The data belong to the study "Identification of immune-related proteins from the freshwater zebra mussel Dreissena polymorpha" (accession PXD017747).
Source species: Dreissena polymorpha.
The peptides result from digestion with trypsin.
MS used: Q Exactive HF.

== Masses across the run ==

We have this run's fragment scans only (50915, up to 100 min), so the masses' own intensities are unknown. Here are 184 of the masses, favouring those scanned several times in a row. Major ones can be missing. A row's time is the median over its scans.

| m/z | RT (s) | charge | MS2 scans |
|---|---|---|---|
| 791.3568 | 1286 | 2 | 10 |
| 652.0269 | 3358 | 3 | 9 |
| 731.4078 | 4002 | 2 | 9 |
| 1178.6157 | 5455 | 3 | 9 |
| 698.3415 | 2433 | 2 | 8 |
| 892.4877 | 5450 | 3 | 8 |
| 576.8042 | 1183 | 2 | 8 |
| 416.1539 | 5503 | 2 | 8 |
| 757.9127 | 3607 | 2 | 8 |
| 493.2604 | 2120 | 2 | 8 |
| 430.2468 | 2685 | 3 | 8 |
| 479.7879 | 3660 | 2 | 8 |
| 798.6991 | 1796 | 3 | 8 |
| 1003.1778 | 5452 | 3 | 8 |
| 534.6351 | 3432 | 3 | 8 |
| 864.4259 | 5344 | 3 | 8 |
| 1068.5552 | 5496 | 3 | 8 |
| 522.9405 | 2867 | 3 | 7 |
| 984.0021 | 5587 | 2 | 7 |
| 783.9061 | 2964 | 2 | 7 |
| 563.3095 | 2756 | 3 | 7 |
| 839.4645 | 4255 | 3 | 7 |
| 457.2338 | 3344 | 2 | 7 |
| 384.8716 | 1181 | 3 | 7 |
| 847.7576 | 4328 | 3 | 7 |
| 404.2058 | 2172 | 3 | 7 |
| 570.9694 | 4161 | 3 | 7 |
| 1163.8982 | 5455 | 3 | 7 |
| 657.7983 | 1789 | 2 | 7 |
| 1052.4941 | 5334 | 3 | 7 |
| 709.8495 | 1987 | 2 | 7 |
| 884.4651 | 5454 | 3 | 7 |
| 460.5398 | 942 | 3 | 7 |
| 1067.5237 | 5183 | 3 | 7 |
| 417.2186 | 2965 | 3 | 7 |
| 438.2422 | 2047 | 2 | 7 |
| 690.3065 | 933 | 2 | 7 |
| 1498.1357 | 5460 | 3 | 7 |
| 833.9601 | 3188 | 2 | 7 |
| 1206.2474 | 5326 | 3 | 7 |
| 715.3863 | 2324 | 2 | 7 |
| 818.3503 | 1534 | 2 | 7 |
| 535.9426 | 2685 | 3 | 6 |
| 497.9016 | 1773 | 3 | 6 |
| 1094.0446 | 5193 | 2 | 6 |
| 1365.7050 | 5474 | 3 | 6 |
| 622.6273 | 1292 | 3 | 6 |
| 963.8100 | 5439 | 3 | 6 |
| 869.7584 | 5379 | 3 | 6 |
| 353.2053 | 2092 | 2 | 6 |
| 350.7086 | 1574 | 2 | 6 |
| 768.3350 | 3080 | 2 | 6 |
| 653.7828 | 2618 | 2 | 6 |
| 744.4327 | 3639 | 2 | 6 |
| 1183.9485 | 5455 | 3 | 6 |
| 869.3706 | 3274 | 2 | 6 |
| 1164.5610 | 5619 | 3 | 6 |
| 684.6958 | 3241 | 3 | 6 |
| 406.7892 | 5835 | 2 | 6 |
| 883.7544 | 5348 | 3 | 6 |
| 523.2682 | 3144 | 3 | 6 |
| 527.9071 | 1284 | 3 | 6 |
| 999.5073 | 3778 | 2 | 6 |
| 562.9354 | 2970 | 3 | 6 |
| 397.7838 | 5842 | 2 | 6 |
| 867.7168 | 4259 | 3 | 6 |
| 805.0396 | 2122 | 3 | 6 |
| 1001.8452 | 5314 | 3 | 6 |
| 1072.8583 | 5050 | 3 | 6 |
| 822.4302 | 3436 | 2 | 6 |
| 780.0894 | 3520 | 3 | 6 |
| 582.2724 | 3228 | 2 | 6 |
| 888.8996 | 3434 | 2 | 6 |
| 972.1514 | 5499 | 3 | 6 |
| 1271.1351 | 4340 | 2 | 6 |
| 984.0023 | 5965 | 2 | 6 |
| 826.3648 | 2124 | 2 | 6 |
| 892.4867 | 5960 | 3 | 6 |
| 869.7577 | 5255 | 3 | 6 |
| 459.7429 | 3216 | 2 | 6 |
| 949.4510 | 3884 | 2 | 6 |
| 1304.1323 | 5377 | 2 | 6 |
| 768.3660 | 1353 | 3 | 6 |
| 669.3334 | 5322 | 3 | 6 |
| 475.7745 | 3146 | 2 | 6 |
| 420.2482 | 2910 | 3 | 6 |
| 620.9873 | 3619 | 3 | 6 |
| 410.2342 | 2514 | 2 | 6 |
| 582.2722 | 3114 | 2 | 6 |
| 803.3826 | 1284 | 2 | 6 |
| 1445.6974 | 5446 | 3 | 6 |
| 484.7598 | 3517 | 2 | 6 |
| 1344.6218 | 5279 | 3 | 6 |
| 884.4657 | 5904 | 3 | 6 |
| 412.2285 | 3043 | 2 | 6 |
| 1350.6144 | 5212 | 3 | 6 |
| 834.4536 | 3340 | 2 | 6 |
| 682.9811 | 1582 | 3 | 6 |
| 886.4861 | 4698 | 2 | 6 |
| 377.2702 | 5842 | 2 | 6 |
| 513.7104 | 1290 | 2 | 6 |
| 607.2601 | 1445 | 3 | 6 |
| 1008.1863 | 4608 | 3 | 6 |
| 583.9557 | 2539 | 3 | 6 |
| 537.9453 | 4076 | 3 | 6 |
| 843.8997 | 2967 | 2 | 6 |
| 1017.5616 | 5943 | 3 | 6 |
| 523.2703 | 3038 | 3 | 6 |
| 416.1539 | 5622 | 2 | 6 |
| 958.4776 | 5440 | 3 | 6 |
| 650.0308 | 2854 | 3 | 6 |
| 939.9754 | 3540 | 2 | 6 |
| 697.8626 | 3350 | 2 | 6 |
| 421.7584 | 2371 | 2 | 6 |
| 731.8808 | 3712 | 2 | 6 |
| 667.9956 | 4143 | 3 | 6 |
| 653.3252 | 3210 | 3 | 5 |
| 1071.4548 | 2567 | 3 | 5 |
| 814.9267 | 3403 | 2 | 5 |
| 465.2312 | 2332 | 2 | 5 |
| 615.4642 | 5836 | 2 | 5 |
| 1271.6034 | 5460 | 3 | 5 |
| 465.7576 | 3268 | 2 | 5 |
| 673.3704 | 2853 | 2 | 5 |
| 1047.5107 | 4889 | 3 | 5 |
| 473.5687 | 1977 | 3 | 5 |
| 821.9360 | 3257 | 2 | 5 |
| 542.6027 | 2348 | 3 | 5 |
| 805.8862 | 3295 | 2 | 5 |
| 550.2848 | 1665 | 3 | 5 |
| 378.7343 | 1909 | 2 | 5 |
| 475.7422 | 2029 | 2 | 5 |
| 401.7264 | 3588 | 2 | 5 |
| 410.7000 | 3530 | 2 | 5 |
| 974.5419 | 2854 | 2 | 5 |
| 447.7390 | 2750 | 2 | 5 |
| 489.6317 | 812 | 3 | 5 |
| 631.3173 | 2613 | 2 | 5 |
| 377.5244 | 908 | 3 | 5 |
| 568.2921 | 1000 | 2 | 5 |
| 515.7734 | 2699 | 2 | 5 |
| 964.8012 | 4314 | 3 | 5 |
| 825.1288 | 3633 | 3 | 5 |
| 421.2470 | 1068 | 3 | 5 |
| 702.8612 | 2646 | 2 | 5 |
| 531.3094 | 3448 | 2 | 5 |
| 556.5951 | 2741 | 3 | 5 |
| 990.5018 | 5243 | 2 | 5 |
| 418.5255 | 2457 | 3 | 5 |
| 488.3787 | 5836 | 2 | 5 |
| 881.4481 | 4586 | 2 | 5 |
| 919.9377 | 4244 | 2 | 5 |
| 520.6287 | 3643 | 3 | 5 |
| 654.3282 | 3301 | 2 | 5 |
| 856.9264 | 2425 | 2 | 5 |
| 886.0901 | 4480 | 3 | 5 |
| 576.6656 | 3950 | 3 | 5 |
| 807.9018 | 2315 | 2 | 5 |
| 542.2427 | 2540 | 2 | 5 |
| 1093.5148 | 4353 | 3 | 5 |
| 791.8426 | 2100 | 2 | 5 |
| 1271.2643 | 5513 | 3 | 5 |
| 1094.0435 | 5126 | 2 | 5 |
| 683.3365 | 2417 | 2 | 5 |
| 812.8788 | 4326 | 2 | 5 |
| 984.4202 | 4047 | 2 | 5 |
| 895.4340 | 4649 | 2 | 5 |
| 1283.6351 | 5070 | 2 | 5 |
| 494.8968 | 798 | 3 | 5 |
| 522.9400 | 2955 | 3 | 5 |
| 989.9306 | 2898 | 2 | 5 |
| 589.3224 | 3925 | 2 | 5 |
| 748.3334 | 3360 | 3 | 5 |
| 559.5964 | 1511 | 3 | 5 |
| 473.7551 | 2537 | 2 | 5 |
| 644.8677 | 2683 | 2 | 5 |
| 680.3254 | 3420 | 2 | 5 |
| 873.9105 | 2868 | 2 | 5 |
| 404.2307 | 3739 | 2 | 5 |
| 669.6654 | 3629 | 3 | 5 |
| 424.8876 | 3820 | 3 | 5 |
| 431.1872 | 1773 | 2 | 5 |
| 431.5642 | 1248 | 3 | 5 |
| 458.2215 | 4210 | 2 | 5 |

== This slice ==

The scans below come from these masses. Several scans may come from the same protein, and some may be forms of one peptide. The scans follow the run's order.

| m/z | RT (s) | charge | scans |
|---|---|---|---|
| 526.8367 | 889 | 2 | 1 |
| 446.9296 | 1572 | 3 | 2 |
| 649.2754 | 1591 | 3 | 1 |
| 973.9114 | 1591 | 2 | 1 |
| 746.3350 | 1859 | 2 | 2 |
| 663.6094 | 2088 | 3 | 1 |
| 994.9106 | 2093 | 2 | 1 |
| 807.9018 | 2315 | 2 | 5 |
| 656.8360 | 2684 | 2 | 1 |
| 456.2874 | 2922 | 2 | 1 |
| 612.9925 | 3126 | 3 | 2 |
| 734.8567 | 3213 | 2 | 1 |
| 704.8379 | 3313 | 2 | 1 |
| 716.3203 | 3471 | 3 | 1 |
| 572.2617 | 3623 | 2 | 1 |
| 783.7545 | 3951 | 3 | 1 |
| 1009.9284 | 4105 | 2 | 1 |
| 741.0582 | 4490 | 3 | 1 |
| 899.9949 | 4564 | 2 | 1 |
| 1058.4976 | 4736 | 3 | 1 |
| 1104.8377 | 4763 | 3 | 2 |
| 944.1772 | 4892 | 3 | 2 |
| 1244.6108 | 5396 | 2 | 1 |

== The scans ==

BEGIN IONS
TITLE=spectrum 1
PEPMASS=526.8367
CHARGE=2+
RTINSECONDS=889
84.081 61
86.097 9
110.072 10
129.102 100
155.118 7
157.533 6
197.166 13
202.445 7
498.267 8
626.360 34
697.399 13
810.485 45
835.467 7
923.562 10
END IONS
Hits: {"KLRSGLIHK selected as M+1": 0.65, "something unlisted": 0.35}
Source protein: Uncharacterized protein (DPMN_163532, A0A9D4ESD2), if the peptide is right
Peak annotations:
- 810.485: y(7)
- 923.562: y(8)
- 129.102: y(1)-H2O
- 84.081: immonium K-NH3
- 86.097: immonium L/I
- 110.072: immonium H

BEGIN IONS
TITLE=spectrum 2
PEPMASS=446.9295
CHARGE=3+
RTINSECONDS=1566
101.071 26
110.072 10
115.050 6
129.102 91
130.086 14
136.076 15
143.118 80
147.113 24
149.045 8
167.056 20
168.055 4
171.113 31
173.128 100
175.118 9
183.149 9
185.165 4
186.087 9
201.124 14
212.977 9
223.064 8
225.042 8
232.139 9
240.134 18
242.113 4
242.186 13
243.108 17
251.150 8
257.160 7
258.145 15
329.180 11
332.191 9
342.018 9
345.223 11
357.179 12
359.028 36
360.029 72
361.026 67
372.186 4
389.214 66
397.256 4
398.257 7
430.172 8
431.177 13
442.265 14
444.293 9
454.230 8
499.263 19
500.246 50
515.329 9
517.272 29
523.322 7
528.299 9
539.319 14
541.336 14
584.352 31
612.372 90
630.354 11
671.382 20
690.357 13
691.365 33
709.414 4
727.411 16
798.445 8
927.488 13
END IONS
Hits: {"KELLQPLVNER": 0.99}
Source protein: Mab-21-like HhH/H2TH-like domain-containing protein (DPMN_143276, A0A9D4GFY5)
Peak annotations:
- 175.118: y(1)
- 517.272: y(4)
- 630.354: y(5)
- 727.411: y(6)
- 258.145: b(2)
- 612.372: b(5)
- 709.414: b(6)
- 499.263: y(4)-H2O
- 500.246: y(4)-NH3
- 240.134: b(2)-H2O
- 101.071: immonium Q

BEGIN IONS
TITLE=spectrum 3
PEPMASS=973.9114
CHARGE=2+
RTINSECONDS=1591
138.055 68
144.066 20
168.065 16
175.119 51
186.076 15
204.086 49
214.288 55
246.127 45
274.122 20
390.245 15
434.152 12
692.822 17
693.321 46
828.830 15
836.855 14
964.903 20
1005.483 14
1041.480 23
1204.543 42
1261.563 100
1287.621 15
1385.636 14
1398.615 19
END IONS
Hits: {"C[+57.0215]LC[+57.0215]NHGYSGAFC[+57.0215]ESKR selected as M+1": 0.99}
Source protein: Sushi, von Willebrand factor type A, EGF and pentraxin domain-containing protein 1 (DPMN_082738, A0A9D3Y9T2)
Peak annotations:
- 175.119: y(1)
- 390.245: y(3)
- 1041.480: y(9)
- 1204.543: y(10)
- 1261.563: y(11)
- 1398.615: y(12)
- 836.855: y(14)++
- 274.122: b(2)
- 434.152: b(3)
- 246.127: a(2)
- 964.903: precursor-NH3++

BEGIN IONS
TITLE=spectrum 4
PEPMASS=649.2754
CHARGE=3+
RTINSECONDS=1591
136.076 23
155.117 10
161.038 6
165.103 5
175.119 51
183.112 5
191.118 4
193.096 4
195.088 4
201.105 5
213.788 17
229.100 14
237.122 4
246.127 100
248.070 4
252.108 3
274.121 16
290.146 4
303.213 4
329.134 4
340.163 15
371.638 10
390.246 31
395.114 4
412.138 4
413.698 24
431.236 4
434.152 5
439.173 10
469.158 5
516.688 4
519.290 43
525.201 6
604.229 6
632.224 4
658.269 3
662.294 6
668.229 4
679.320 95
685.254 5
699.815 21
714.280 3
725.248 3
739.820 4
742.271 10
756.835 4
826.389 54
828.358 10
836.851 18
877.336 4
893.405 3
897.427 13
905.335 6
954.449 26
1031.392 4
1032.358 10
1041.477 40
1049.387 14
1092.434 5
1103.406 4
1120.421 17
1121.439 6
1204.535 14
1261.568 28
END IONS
Hits: {"C[+57.0215]LC[+57.0215]NHGYSGAFC[+57.0215]ESKR": 0.99}
Source protein: Sushi, von Willebrand factor type A, EGF and pentraxin domain-containing protein 1 (DPMN_082738, A0A9D3Y9T2)
Peak annotations:
- 175.119: y(1)
- 303.213: y(2)
- 390.246: y(3)
- 519.290: y(4)
- 679.320: y(5)
- 340.163: y(5)++
- 826.389: y(6)
- 413.698: y(6)++
- 897.427: y(7)
- 954.449: y(8)
- 1041.477: y(9)
- 1204.535: y(10)
- 1261.568: y(11)
- 699.815: y(12)++
- 756.835: y(13)++
- 836.851: y(14)++
- 893.405: y(15)++
- 274.121: b(2)
- 434.152: b(3)
- 685.254: b(5)
- 742.271: b(6)
- 371.638: b(6)++
- 905.335: b(7)
- 1049.387: b(9)
- 525.201: b(9)++
- 1120.421: b(10)
- 662.294: y(5)-NH3
- 668.229: b(5)-NH3
- 725.248: b(6)-NH3
- 1031.392: b(9)-H2O
- 1032.358: b(9)-NH3
- 516.688: b(9)-NH3++
- 1103.406: b(10)-NH3
- 877.336: b(15)-H2O++
- 246.127: a(2)
- 714.280: a(6)
- 1092.434: a(10)
- 195.088: int(HG)
- 252.108: int(NH)
- 412.138: int(C[+57.0215]NH)
- 469.158: int(C[+57.0215]NHG)
- 136.076: immonium Y

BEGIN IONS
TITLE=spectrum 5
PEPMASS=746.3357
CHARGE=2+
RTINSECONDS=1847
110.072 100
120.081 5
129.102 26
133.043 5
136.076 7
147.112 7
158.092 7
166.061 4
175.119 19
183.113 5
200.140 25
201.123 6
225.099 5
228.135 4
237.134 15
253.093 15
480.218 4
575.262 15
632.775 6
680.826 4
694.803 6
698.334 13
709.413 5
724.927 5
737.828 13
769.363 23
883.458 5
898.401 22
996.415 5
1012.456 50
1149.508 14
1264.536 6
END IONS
Hits: {"NIDHNEASYIC[+57.0215]R": 0.99}
Source protein: SRCR domain-containing protein (DPMN_063563, A0A9D4CBS7)
Peak annotations:
- 175.119: y(1)
- 698.334: y(5)
- 769.363: y(6)
- 898.401: y(7)
- 1012.456: y(8)
- 1149.508: y(9)
- 575.262: y(9)++
- 1264.536: y(10)
- 632.775: y(10)++
- 228.135: b(2)
- 480.218: b(4)
- 158.092: y(1)-NH3
- 200.140: a(2)
- 737.828: precursor-NH3++
- 225.099: int(DH-CO)
- 253.093: int(DH)
- 110.072: immonium H
- 133.043: immonium C(cam)
- 136.076: immonium Y

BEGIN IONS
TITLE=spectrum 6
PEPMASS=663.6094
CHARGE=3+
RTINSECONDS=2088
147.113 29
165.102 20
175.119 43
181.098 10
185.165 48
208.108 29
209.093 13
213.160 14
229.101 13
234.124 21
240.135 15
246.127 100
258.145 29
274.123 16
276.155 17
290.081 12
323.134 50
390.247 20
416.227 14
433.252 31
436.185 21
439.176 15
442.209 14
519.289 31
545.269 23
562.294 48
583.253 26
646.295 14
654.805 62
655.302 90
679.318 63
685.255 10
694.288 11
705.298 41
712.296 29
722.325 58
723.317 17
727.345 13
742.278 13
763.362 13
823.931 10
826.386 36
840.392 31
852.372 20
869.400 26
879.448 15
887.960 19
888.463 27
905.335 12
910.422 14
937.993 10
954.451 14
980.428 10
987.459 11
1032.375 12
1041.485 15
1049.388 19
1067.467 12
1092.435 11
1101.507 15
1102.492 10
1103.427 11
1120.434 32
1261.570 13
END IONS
Against scan 4, the neutral mass is about 43.00 Da heavier. The peaks in common include scan 4's b(2), b(5), b(6), b(7), b(9), b(10) and y(1). Shifted by that mass: scan 4's y(3) to 433.252, y(4) to 562.294, y(5) to 722.325, y(6) to 869.400.
Hits: {"C[+57.0215]LC[+57.0215]NHGYSGAFC[+57.0215]ESK[+43.0058]R": 0.90}
Source protein: Sushi, von Willebrand factor type A, EGF and pentraxin domain-containing protein 1 (DPMN_082738, A0A9D3Y9T2)
Peak annotations:
- 175.119: y(1)
- 433.252: y(3)
- 562.294: y(4)
- 722.325: y(5)
- 869.400: y(6)
- 274.123: b(2)
- 685.255: b(5)
- 742.278: b(6)
- 905.335: b(7)
- 1049.388: b(9)
- 1120.434: b(10)
- 165.102: y(2)-NH3++
- 416.227: y(3)-NH3
- 545.269: y(4)-NH3
- 705.298: y(5)-NH3
- 852.372: y(6)-NH3
- 980.428: y(8)-NH3
- 1067.467: y(9)-NH3
- 1032.375: b(9)-NH3
- 246.127: a(2)
- 1092.435: a(10)

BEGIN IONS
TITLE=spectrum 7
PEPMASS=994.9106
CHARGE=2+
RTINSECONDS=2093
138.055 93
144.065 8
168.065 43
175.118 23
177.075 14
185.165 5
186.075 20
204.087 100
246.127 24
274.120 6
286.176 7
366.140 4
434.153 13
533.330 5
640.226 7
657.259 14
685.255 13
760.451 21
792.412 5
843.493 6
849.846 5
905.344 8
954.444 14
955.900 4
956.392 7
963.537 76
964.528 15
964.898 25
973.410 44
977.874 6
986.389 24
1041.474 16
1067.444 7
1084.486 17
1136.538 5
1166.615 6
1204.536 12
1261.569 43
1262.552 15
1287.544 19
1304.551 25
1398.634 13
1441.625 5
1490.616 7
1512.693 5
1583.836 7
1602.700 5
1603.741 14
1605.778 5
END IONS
Hits: unknown

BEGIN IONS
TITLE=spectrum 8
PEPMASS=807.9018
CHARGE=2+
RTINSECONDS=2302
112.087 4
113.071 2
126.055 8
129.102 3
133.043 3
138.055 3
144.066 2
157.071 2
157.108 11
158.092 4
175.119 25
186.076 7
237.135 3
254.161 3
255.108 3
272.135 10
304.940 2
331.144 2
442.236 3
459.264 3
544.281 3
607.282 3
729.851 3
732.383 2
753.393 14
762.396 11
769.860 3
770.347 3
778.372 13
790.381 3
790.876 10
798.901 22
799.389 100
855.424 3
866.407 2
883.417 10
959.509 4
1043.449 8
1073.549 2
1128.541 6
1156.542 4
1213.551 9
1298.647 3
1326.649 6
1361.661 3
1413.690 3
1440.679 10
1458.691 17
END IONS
Hits: {"RPC[+57.0215]QNGGIC[+57.0215]LGLNR": 0.99}
Source protein: Sushi, von Willebrand factor type A, EGF and pentraxin domain-containing protein 1 (DPMN_082738, A0A9D3Y9T2)
Peak annotations:
- 175.119: y(1)
- 459.264: y(4)
- 732.383: y(6)
- 959.509: y(9)
- 1073.549: y(10)
- 1361.661: y(12)
- 1458.691: y(13)
- 729.851: y(13)++
- 254.161: b(2)
- 770.347: b(7)
- 883.417: b(8)
- 1043.449: b(9)
- 1156.542: b(10)
- 1213.551: b(11)
- 607.282: b(11)++
- 1326.649: b(12)
- 1440.679: b(13)
- 157.108: y(1)-H2O
- 158.092: y(1)-NH3
- 272.135: y(2)-NH3
- 442.236: y(4)-NH3
- 237.135: b(2)-NH3
- 866.407: b(8)-NH3
- 855.424: a(8)
- 1128.541: a(10)
- 1298.647: a(12)
- 798.901: precursor-H2O++
- 799.389: precursor-NH3++
- 331.144: int(GIC[+57.0215])
- 112.087: immonium R-NH3
- 133.043: immonium C(cam)

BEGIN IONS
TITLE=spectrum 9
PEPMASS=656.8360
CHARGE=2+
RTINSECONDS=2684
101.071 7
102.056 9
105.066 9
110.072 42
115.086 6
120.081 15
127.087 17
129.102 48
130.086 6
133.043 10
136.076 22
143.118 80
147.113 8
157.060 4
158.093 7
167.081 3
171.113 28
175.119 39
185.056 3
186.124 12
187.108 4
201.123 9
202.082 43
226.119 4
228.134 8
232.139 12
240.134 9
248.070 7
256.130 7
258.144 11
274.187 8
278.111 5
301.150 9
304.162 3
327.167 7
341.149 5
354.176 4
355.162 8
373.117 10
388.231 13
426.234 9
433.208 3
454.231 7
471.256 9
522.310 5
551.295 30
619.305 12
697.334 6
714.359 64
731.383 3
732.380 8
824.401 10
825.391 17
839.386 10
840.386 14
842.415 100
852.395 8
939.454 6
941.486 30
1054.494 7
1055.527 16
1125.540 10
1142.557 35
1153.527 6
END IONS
Hits: {"GISNVQYYNVR": 0.99}
Source protein: SRCR domain-containing protein (DPMN_063563, A0A9D4CBS7)
Peak annotations:
- 175.119: y(1)
- 274.187: y(2)
- 388.231: y(3)
- 551.295: y(4)
- 714.359: y(5)
- 842.415: y(6)
- 941.486: y(7)
- 1055.527: y(8)
- 1142.557: y(9)
- 171.113: b(2)
- 258.144: b(3)
- 471.256: b(5)
- 158.093: y(1)-NH3
- 697.334: y(5)-NH3
- 825.391: y(6)-NH3
- 1125.540: y(9)-NH3
- 240.134: b(3)-H2O
- 354.176: b(4)-H2O
- 355.162: b(4)-NH3
- 454.231: b(5)-NH3
- 143.118: a(2)
- 201.123: int(IS)
- 202.082: int(SN)
- 228.134: int(VQ)
- 278.111: int(YN)
- 301.150: int(SNV)
- 101.071: immonium Q
- 136.076: immonium Y

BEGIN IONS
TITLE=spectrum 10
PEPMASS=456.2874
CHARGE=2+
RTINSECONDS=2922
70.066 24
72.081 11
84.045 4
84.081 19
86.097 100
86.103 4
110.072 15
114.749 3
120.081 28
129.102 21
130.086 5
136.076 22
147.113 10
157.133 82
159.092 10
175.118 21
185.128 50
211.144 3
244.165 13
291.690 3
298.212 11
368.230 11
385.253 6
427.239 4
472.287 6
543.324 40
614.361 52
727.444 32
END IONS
Hits: {"AILAASPLR": 0.99}
Source protein: Succinate--CoA ligase [ADP-forming] subunit beta, mitochondrial (DPMN_137874, A0A9D4G698)
Peak annotations:
- 175.118: y(1)
- 385.253: y(3)
- 472.287: y(4)
- 543.324: y(5)
- 614.361: y(6)
- 727.444: y(7)
- 185.128: b(2)
- 298.212: b(3)
- 368.230: y(3)-NH3
- 157.133: a(2)
- 211.144: int(PL)
- 70.066: immonium P
- 86.097: immonium L/I

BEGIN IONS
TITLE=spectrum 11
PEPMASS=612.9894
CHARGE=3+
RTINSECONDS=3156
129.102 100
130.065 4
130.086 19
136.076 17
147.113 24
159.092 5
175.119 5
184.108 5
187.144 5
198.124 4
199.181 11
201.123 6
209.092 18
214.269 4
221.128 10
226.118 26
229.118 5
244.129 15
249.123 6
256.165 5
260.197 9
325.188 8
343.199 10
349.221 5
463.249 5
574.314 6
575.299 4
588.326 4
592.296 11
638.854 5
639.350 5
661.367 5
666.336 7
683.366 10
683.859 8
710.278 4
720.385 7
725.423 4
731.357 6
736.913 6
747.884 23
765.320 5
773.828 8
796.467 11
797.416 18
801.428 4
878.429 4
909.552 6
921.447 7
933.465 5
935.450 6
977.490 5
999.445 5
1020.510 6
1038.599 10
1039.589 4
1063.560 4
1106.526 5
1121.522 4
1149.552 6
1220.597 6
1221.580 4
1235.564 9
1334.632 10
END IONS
Hits: {"DKVEYLRPFDEANIK": 0.99}
Source protein: proteasome endopeptidase complex (DPMN_149697, A0A9D4J2N7)
Peak annotations:
- 147.113: y(1)
- 260.197: y(2)
- 574.314: y(5)
- 933.465: y(8)
- 683.366: y(11)++
- 747.884: y(12)++
- 797.416: y(13)++
- 244.129: b(2)
- 343.199: b(3)
- 129.102: y(1)-H2O
- 130.086: y(1)-NH3
- 226.118: b(2)-H2O
- 325.188: b(3)-H2O
- 731.357: b(6)-NH3
- 136.076: immonium Y

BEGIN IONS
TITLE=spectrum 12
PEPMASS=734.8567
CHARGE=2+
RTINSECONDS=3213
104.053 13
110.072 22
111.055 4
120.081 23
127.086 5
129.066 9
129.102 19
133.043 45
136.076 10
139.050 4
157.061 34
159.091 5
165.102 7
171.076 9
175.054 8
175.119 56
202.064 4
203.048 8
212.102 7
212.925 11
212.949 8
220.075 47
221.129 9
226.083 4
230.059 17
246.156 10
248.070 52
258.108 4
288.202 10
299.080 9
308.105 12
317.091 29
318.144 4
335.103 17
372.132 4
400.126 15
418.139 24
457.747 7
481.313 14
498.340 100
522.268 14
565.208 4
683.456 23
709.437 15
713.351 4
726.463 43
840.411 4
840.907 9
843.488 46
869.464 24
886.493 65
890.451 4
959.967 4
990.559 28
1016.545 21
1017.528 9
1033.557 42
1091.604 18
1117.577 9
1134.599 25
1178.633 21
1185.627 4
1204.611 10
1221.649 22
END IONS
Hits: {"C[+57.0215]SSTFC[+57.0215]GK[+43.0058]PLLR": 0.90}
Source protein: Sushi, von Willebrand factor type A, EGF and pentraxin domain-containing protein 1 (DPMN_082738, A0A9D3Y9T2)
Peak annotations:
- 175.119: y(1)
- 288.202: y(2)
- 498.340: y(4)
- 726.463: y(6)
- 886.493: y(7)
- 1033.557: y(8)
- 1134.599: y(9)
- 1221.649: y(10)
- 248.070: b(2)
- 335.103: b(3)
- 481.313: y(4)-NH3
- 709.437: y(6)-NH3
- 869.464: y(7)-NH3
- 1016.545: y(8)-NH3
- 1117.577: y(9)-NH3
- 1204.611: y(10)-NH3
- 230.059: b(2)-H2O
- 317.091: b(3)-H2O
- 418.139: b(4)-H2O
- 565.208: b(5)-H2O
- 133.043: a(1)
- 220.075: a(2)
- 308.105: int(FC[+57.0215])
- 120.081: immonium F

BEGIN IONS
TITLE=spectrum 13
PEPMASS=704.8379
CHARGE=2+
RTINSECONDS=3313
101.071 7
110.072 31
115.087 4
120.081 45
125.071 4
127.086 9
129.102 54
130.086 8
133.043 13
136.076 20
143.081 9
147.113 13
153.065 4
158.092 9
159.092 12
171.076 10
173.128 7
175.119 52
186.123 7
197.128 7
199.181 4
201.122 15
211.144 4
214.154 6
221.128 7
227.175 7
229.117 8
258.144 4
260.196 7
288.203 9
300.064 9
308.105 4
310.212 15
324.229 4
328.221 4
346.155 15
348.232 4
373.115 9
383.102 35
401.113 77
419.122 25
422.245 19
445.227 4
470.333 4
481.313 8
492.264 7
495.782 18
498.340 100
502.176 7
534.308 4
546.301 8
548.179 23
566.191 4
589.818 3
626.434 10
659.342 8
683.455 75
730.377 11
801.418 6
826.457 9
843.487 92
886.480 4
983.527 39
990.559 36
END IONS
Relative to scan 12, the neutral mass is about 60.04 Da lighter. Recurring here: scan 12's y(1), y(2) and y(4).
Hits: {"C[+39.9949]SSTFC[+57.0215]GKPLLR": 0.75, "something unlisted": 0.25}
Source protein: Sushi, von Willebrand factor type A, EGF and pentraxin domain-containing protein 1 (DPMN_082738, A0A9D3Y9T2), if the peptide is right
Peak annotations:
- 175.119: y(1)
- 288.203: y(2)
- 498.340: y(4)
- 626.434: y(5)
- 683.455: y(6)
- 843.487: y(7)
- 422.245: y(7)++
- 990.559: y(8)
- 495.782: y(8)++
- 546.301: y(9)++
- 589.818: y(10)++
- 419.122: b(4)
- 566.191: b(5)
- 158.092: y(1)-NH3
- 481.313: y(4)-NH3
- 826.457: y(7)-NH3
- 300.064: b(3)-H2O
- 401.113: b(4)-H2O
- 548.179: b(5)-H2O
- 186.123: int(GK)
- 199.181: int(LL-CO)
- 211.144: int(PL)
- 227.175: int(LL)
- 308.105: int(FC[+57.0215])
- 324.229: int(PLL)
- 346.155: int(C[+57.0215]GK)
- 120.081: immonium F
- 133.043: immonium C(cam)

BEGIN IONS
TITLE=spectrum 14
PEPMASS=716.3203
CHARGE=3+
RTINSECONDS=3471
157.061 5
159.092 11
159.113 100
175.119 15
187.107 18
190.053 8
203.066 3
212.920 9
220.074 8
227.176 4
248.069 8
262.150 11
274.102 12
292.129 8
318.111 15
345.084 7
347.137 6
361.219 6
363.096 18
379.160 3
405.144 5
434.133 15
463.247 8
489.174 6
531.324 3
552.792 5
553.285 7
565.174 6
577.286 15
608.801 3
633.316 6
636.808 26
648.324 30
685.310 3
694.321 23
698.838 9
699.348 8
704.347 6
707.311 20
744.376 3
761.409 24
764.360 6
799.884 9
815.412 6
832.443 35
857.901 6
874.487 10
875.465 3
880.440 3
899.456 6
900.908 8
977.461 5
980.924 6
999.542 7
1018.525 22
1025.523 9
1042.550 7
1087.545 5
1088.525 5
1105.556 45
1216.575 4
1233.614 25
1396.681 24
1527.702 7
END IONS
Hits: {"SVC[+57.0215]SDAMYQSWALANC[+57.0215]RK": 0.99}
Source protein: Uncharacterized protein (DPMN_176533, A0A9D4EAB5)
Peak annotations:
- 463.247: y(3)
- 577.286: y(4)
- 648.324: y(5)
- 761.409: y(6)
- 832.443: y(7)
- 1018.525: y(8)
- 1105.556: y(9)
- 553.285: y(9)++
- 1233.614: y(10)
- 1396.681: y(11)
- 698.838: y(11)++
- 1527.702: y(12)
- 764.360: y(12)++
- 799.884: y(13)++
- 900.908: y(15)++
- 980.924: y(16)++
- 187.107: b(2)
- 347.137: b(3)
- 744.376: y(6)-NH3
- 815.412: y(7)-NH3
- 1087.545: y(9)-H2O
- 1088.525: y(9)-NH3
- 1216.575: y(10)-NH3
- 608.801: y(10)-NH3++
- 159.113: a(2)
- 203.066: int(SD)
- 220.074: int(C[+57.0215]S-CO)
- 248.069: int(C[+57.0215]S)
- 274.102: int(SDA)
- 292.129: int(YQ)
- 318.111: int(DAM)
- 345.084: int(C[+57.0215]SD-H2O)
- 363.096: int(C[+57.0215]SD)
- 379.160: int(YQS)
- 405.144: int(SDAM)
- 434.133: int(C[+57.0215]SDA)
- 159.092: immonium W

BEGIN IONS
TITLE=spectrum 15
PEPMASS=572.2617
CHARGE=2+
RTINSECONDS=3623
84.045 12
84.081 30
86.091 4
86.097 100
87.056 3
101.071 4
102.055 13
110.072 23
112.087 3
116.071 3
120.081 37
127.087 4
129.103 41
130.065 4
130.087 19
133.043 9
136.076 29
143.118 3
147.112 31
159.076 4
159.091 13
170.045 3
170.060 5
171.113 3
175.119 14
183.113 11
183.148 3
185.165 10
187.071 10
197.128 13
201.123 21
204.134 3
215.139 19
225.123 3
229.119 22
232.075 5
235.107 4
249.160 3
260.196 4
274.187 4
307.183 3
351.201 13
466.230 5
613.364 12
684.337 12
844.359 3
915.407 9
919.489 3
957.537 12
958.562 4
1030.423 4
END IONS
Hits: {"LDAC[+57.0215]AFDGFK": 0.99}
Source protein: SRCR domain-containing protein (DPMN_063563, A0A9D4CBS7)
Peak annotations:
- 147.112: y(1)
- 351.201: y(3)
- 466.230: y(4)
- 684.337: y(6)
- 844.359: y(7)
- 915.407: y(8)
- 1030.423: y(9)
- 229.119: b(2)
- 129.103: y(1)-H2O
- 130.087: y(1)-NH3
- 201.123: a(2)
- 159.076: int(DA-CO)
- 187.071: int(DA)
- 232.075: int(AC[+57.0215])
- 84.081: immonium K-NH3
- 86.097: immonium L/I
- 120.081: immonium F
- 133.043: immonium C(cam)

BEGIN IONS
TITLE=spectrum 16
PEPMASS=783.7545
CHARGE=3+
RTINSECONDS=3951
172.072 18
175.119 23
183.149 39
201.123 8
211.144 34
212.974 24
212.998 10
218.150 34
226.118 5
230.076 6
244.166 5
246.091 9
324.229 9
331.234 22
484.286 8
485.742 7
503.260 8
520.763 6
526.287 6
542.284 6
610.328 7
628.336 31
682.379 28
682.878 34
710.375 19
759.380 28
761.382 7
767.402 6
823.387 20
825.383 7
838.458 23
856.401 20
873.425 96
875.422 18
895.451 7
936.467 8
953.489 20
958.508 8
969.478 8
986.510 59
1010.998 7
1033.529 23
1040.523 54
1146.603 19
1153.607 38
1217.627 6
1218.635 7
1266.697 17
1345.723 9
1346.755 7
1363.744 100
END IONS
Hits: {"KQGGLGSMNIPILSDKTYDIAK": 0.99}
Source protein: Thioredoxin peroxidase (DPMN_083120, A0A9D4BHY5)
Peak annotations:
- 218.150: y(2)
- 331.234: y(3)
- 710.375: y(6)
- 838.458: y(7)
- 953.489: y(8)
- 1040.523: y(9)
- 520.763: y(9)++
- 1153.607: y(10)
- 1266.697: y(11)
- 1363.744: y(12)
- 682.379: y(12)++
- 484.286: b(5)
- 628.336: b(7)
- 759.380: b(8)
- 873.425: b(9)
- 986.510: b(10)
- 542.284: b(11)++
- 201.123: y(2)-NH3
- 936.467: y(8)-NH3
- 1345.723: y(12)-H2O
- 610.328: b(7)-H2O
- 856.401: b(9)-NH3
- 969.478: b(10)-NH3
- 958.508: a(10)
- 183.149: int(IP-CO)
- 211.144: int(IP)
- 246.091: int(MN)
- 324.229: int(IPI)
- 526.287: int(PILSD)
- 682.878: y(12)++ 13C

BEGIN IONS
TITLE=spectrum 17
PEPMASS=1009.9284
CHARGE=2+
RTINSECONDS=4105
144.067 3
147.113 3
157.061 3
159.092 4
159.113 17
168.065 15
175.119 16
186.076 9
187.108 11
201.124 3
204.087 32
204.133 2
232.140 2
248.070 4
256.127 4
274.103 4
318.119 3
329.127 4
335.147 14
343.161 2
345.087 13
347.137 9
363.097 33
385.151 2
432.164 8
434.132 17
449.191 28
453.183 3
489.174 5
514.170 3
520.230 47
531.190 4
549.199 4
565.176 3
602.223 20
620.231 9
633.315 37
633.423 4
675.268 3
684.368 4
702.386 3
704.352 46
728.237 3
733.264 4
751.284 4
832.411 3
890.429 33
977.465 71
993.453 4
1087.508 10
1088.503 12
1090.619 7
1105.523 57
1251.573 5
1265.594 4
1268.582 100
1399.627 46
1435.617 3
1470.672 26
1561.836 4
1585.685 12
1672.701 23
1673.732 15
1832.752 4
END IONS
Relative to scan 14, the neutral mass is about 128.10 Da lighter. Shared peaks include that scan's b(2) and b(3). Moved by the same mass: that scan's y(3) to 335.147 (y(2) here), y(4) to 449.191 (y(3) here), y(5) to 520.230 (y(4) here), y(6) to 633.315 (y(5) here), y(7) to 704.352 (y(6) here).
Hits: {"SVC[+57.0215]SDAMYQSWALANC[+57.0215]R": 0.99}
Source protein: Uncharacterized protein (DPMN_176533, A0A9D4EAB5)
Peak annotations:
- 175.119: y(1)
- 335.147: y(2)
- 449.191: y(3)
- 520.230: y(4)
- 633.315: y(5)
- 704.352: y(6)
- 890.429: y(7)
- 977.465: y(8)
- 1105.523: y(9)
- 1268.582: y(10)
- 1399.627: y(11)
- 1470.672: y(12)
- 1585.685: y(13)
- 1672.701: y(14)
- 1832.752: y(15)
- 187.108: b(2)
- 347.137: b(3)
- 549.199: b(5)
- 620.231: b(6)
- 751.284: b(7)
- 318.119: y(2)-NH3
- 432.164: y(3)-NH3
- 1087.508: y(9)-H2O
- 1088.503: y(9)-NH3
- 1251.573: y(10)-NH3
- 329.127: b(3)-H2O
- 531.190: b(5)-H2O
- 602.223: b(6)-H2O
- 733.264: b(7)-H2O
- 159.113: a(2)
- 248.070: int(C[+57.0215]S)
- 274.103: int(SDA)
- 345.087: int(C[+57.0215]SD-H2O)
- 363.097: int(C[+57.0215]SD)
- 434.132: int(C[+57.0215]SDA)
- 159.092: immonium W

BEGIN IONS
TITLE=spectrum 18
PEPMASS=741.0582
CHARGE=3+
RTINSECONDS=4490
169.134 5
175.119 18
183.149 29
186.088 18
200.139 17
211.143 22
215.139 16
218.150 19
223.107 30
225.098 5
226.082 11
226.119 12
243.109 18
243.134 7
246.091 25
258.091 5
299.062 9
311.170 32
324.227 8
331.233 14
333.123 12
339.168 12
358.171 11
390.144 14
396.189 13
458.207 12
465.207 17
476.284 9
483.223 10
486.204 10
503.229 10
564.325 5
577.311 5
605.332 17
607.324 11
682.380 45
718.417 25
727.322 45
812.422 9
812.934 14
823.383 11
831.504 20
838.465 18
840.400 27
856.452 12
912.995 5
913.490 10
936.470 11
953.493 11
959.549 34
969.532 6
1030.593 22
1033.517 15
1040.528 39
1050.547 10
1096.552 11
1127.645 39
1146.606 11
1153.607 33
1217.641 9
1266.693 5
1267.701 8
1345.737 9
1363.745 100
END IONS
Relative to scan 16, the neutral mass is about 128.09 Da lighter. Recurring here: that scan's y(3), y(7), y(8), y(9), y(10), y(11), y(12) and y(12)++.
Hits: {"QGGLGSMNIPILSDKTYDIAK": 0.99}
Source protein: Thioredoxin peroxidase (DPMN_083120, A0A9D4BHY5)
Peak annotations:
- 218.150: y(2)
- 331.233: y(3)
- 838.465: y(7)
- 953.493: y(8)
- 1040.528: y(9)
- 1153.607: y(10)
- 577.311: y(10)++
- 1266.693: y(11)
- 1363.745: y(12)
- 682.380: y(12)++
- 186.088: b(2)
- 243.109: b(3)
- 200.139: y(2)-H2O
- 936.470: y(8)-NH3
- 1345.737: y(12)-H2O
- 225.098: b(3)-H2O
- 226.082: b(3)-NH3
- 339.168: b(4)-NH3
- 396.189: b(5)-NH3
- 483.223: b(6)-NH3
- 727.322: b(8)-H2O
- 840.400: b(9)-H2O
- 1050.547: b(11)-H2O
- 183.149: int(IP-CO)
- 211.143: int(IP)
- 246.091: int(MN)
- 324.227: int(IPI)
- 333.123: int(SMN)
- 390.144: int(GSMN)

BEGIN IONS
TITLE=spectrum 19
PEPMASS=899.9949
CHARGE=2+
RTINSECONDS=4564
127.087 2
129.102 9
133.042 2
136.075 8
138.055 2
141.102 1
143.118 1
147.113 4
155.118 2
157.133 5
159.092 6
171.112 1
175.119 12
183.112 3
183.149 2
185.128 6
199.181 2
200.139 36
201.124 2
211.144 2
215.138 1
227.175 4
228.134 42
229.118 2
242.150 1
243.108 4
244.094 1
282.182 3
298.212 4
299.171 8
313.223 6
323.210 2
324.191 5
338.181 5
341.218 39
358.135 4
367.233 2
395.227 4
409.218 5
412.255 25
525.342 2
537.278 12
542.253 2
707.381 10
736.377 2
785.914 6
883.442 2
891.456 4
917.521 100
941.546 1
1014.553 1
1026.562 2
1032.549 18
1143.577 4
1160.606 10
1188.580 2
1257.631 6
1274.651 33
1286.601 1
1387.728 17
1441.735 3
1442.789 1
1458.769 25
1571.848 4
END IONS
Hits: {"NLIAINQDPLGIQAYR": 0.99}
Source protein: Alpha-galactosidase (DPMN_107322, A0A9D4K6V2)
Peak annotations:
- 175.119: y(1)
- 338.181: y(2)
- 409.218: y(3)
- 537.278: y(4)
- 707.381: y(6)
- 917.521: y(8)
- 1032.549: y(9)
- 1160.606: y(10)
- 1274.651: y(11)
- 1387.728: y(12)
- 1458.769: y(13)
- 1571.848: y(14)
- 228.134: b(2)
- 341.218: b(3)
- 412.255: b(4)
- 525.342: b(5)
- 1143.577: y(10)-NH3
- 1257.631: y(11)-NH3
- 1441.735: y(13)-NH3
- 323.210: b(3)-H2O
- 324.191: b(3)-NH3
- 395.227: b(4)-NH3
- 200.139: a(2)
- 313.223: a(3)
- 143.118: int(LG-CO)
- 157.133: int(IA-CO)
- 171.112: int(LG)
- 183.149: int(PL-CO)
- 185.128: int(IA)
- 199.181: int(LI-CO)
- 211.144: int(PL)
- 227.175: int(LI)
- 242.150: int(IQ)
- 243.108: int(NQ)
- 244.094: int(QD)
- 298.212: int(LIA)
- 299.171: int(AIN)
- 358.135: int(NQD)
- 136.075: immonium Y

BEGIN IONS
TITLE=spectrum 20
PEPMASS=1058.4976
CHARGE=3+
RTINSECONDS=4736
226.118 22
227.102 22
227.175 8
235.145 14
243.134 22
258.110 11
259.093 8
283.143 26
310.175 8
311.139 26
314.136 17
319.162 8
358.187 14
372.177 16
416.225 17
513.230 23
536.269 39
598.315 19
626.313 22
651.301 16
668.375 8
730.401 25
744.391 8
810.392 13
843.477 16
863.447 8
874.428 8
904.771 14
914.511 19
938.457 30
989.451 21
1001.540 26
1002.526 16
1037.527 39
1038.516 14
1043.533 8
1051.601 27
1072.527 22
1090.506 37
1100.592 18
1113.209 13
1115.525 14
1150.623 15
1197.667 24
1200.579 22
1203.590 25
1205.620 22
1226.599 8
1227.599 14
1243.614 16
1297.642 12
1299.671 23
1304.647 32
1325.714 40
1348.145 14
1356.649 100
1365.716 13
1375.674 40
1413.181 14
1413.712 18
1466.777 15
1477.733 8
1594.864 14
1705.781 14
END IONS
Hits: not identified

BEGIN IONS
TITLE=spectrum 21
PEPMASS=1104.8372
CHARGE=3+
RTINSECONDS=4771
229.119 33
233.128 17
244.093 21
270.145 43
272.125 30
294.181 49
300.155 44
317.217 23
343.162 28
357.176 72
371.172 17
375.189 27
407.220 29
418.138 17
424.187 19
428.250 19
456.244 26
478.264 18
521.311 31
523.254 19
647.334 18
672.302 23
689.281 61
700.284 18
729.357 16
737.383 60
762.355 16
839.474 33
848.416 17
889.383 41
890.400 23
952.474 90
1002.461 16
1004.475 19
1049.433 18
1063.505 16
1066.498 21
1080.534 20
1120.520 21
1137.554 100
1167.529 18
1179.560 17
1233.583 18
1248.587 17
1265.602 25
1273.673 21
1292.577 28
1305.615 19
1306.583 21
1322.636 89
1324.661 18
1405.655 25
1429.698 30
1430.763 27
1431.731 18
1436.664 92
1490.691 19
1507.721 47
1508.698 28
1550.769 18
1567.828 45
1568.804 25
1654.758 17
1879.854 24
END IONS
Hits: {"C[+57.0215]PTGYGGPVC[+57.0215]EQALC[+57.0215]ILPC[+57.0215]LNGGTC[+57.0215]VAPYK": 0.60, "something unlisted": 0.40}
Source protein: Sushi, von Willebrand factor type A, EGF and pentraxin domain-containing protein 1 (DPMN_082738, A0A9D3Y9T2), if the peptide is right
Peak annotations:
- 478.264: y(4)
- 1066.498: y(10)
- 1179.560: y(11)
- 1436.664: y(13)
- 889.383: b(9)
- 1049.433: b(10)

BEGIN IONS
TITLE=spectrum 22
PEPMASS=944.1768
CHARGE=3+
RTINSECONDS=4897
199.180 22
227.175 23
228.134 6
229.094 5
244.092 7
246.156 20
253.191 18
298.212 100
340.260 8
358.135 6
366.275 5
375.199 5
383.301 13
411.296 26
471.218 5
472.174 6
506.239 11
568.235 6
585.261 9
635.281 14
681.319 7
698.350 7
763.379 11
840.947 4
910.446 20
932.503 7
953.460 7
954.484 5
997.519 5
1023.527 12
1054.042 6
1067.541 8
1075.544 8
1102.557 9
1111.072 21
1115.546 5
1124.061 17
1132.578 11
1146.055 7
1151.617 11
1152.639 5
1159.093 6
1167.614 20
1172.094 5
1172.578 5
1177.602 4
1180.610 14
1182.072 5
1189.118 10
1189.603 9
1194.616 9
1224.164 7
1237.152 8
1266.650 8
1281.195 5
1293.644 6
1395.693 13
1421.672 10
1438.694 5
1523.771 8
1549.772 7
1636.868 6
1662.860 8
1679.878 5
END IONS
Hits: {"LIERLLELGELYDRPC[+57.0215]LIVENDR selected as M+2": 0.60, "LRLSNRPAYLPTEGKMVSDIANAWK": 0.10, "something unlisted": 0.30}
More than one sequence is compatible with the scan.
Source protein: Fanconi anemia group M protein (DPMN_097093, A0A9D4R620), if the peptide is right
Peak annotations (first sequence):
- 1115.546: y(9)
- 1549.772: y(12)
- 1662.860: y(13)
- 1102.557: y(18)++
- 1159.093: y(19)++
- 1237.152: y(20)++
- 227.175: b(2)
- 199.180: a(2)

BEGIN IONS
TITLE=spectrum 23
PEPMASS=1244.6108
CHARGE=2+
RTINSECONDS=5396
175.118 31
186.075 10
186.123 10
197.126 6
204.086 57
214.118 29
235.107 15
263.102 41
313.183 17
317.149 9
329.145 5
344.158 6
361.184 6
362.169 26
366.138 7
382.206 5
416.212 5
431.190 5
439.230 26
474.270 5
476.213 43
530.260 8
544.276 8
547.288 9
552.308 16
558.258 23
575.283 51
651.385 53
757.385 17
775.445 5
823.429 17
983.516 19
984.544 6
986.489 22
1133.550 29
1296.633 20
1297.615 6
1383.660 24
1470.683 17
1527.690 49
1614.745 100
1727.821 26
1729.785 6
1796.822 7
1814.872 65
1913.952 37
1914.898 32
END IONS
Hits: {"DFVNVVSISGSSYFYGDVITYR": 0.99}
Source protein: Sushi, von Willebrand factor type A, EGF and pentraxin domain-containing protein 1 (DPMN_082738, A0A9D3Y9T2)
Peak annotations:
- 175.118: y(1)
- 439.230: y(3)
- 552.308: y(4)
- 651.385: y(5)
- 823.429: y(7)
- 986.489: y(8)
- 1133.550: y(9)
- 1296.633: y(10)
- 1383.660: y(11)
- 1470.683: y(12)
- 1527.690: y(13)
- 1614.745: y(14)
- 1727.821: y(15)
- 1814.872: y(16)
- 1913.952: y(17)
- 263.102: b(2)
- 362.169: b(3)
- 476.213: b(4)
- 575.283: b(5)
- 1796.822: y(16)-H2O
- 344.158: b(3)-H2O
- 558.258: b(5)-NH3
- 235.107: a(2)
- 547.288: a(5)
- 186.123: int(VN-CO)
- 214.118: int(VN)
- 361.184: int(FVN)

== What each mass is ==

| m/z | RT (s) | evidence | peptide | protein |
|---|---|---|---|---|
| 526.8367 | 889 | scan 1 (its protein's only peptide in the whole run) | KLRSGLIHK selected as M+1 (uncertain) | Uncharacterized protein (A0A9D4ESD2), if the peptide is right (rests on one peptide) |
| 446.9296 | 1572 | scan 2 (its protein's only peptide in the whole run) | KELLQPLVNER | Mab-21-like HhH/H2TH-like domain-containing protein (A0A9D4GFY5) (rests on one peptide) |
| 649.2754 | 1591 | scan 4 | C[+57.0215]LC[+57.0215]NHGYSGAFC[+57.0215]ESKR | Sushi, von Willebrand factor type A, EGF and pentraxin domain-containing protein 1 (A0A9D3Y9T2) |
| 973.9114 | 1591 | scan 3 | C[+57.0215]LC[+57.0215]NHGYSGAFC[+57.0215]ESKR selected as M+1 | Sushi, von Willebrand factor type A, EGF and pentraxin domain-containing protein 1 (A0A9D3Y9T2) |
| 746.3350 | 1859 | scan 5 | NIDHNEASYIC[+57.0215]R | SRCR domain-containing protein (A0A9D4CBS7) |
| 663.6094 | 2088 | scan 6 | C[+57.0215]LC[+57.0215]NHGYSGAFC[+57.0215]ESK[+43.0058]R | Sushi, von Willebrand factor type A, EGF and pentraxin domain-containing protein 1 (A0A9D3Y9T2) |
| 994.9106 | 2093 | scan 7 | unassigned | - |
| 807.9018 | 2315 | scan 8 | RPC[+57.0215]QNGGIC[+57.0215]LGLNR | Sushi, von Willebrand factor type A, EGF and pentraxin domain-containing protein 1 (A0A9D3Y9T2) |
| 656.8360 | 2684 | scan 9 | GISNVQYYNVR | SRCR domain-containing protein (A0A9D4CBS7) |
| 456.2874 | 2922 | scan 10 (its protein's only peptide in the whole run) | AILAASPLR | Succinate--CoA ligase [ADP-forming] subunit beta, mitochondrial (A0A9D4G698) (rests on one peptide) |
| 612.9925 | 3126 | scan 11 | DKVEYLRPFDEANIK | proteasome endopeptidase complex (A0A9D4J2N7) |
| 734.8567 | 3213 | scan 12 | C[+57.0215]SSTFC[+57.0215]GK[+43.0058]PLLR | Sushi, von Willebrand factor type A, EGF and pentraxin domain-containing protein 1 (A0A9D3Y9T2) |
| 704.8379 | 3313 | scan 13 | C[+39.9949]SSTFC[+57.0215]GKPLLR (uncertain) | Sushi, von Willebrand factor type A, EGF and pentraxin domain-containing protein 1 (A0A9D3Y9T2), if the peptide is right |
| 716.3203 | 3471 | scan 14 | SVC[+57.0215]SDAMYQSWALANC[+57.0215]RK | Uncharacterized protein (A0A9D4EAB5) |
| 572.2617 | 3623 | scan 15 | LDAC[+57.0215]AFDGFK | SRCR domain-containing protein (A0A9D4CBS7) |
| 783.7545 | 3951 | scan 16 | KQGGLGSMNIPILSDKTYDIAK | Thioredoxin peroxidase (A0A9D4BHY5) |
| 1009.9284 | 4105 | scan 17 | SVC[+57.0215]SDAMYQSWALANC[+57.0215]R | Uncharacterized protein (A0A9D4EAB5) |
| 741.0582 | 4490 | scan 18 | QGGLGSMNIPILSDKTYDIAK | Thioredoxin peroxidase (A0A9D4BHY5) |
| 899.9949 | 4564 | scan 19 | NLIAINQDPLGIQAYR | Alpha-galactosidase (A0A9D4K6V2) |
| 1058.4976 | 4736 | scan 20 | unassigned | - |
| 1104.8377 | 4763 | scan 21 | C[+57.0215]PTGYGGPVC[+57.0215]EQALC[+57.0215]ILPC[+57.0215]LNGGTC[+57.0215]VAPYK (uncertain) | Sushi, von Willebrand factor type A, EGF and pentraxin domain-containing protein 1 (A0A9D3Y9T2), if the peptide is right |
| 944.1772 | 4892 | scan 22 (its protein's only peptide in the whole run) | LIERLLELGELYDRPC[+57.0215]LIVENDR selected as M+2 (uncertain) | Fanconi anemia group M protein (A0A9D4R620), if the peptide is right (rests on one peptide) |
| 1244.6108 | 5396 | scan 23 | DFVNVVSISGSSYFYGDVITYR | Sushi, von Willebrand factor type A, EGF and pentraxin domain-containing protein 1 (A0A9D3Y9T2) |

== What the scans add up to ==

- Scans 3, 4, 6, 8, 12 and 23: 4 peptides of Sushi, von Willebrand factor type A, EGF and pentraxin domain-containing protein 1 (DPMN_082738, A0A9D3Y9T2). These scans cover residues 3499-3532, 3566-3579 and 3644-3659 of its 3661 residues. Scans 13 and 21 may belong here too.
- Scans 5, 9 and 15: 3 peptides of SRCR domain-containing protein (DPMN_063563, A0A9D4CBS7). These scans cover residues 240-250, 872-883 and 1025-1034 of its 1049 residues.
- Scans 14 and 17: 2 peptides of Uncharacterized protein (DPMN_176533, A0A9D4EAB5). These scans cover residues 100-117 of its 387 residues.
- Scans 16 and 18: 2 peptides of Thioredoxin peroxidase (DPMN_083120, A0A9D4BHY5). These scans cover residues 92-113 of its 198 residues.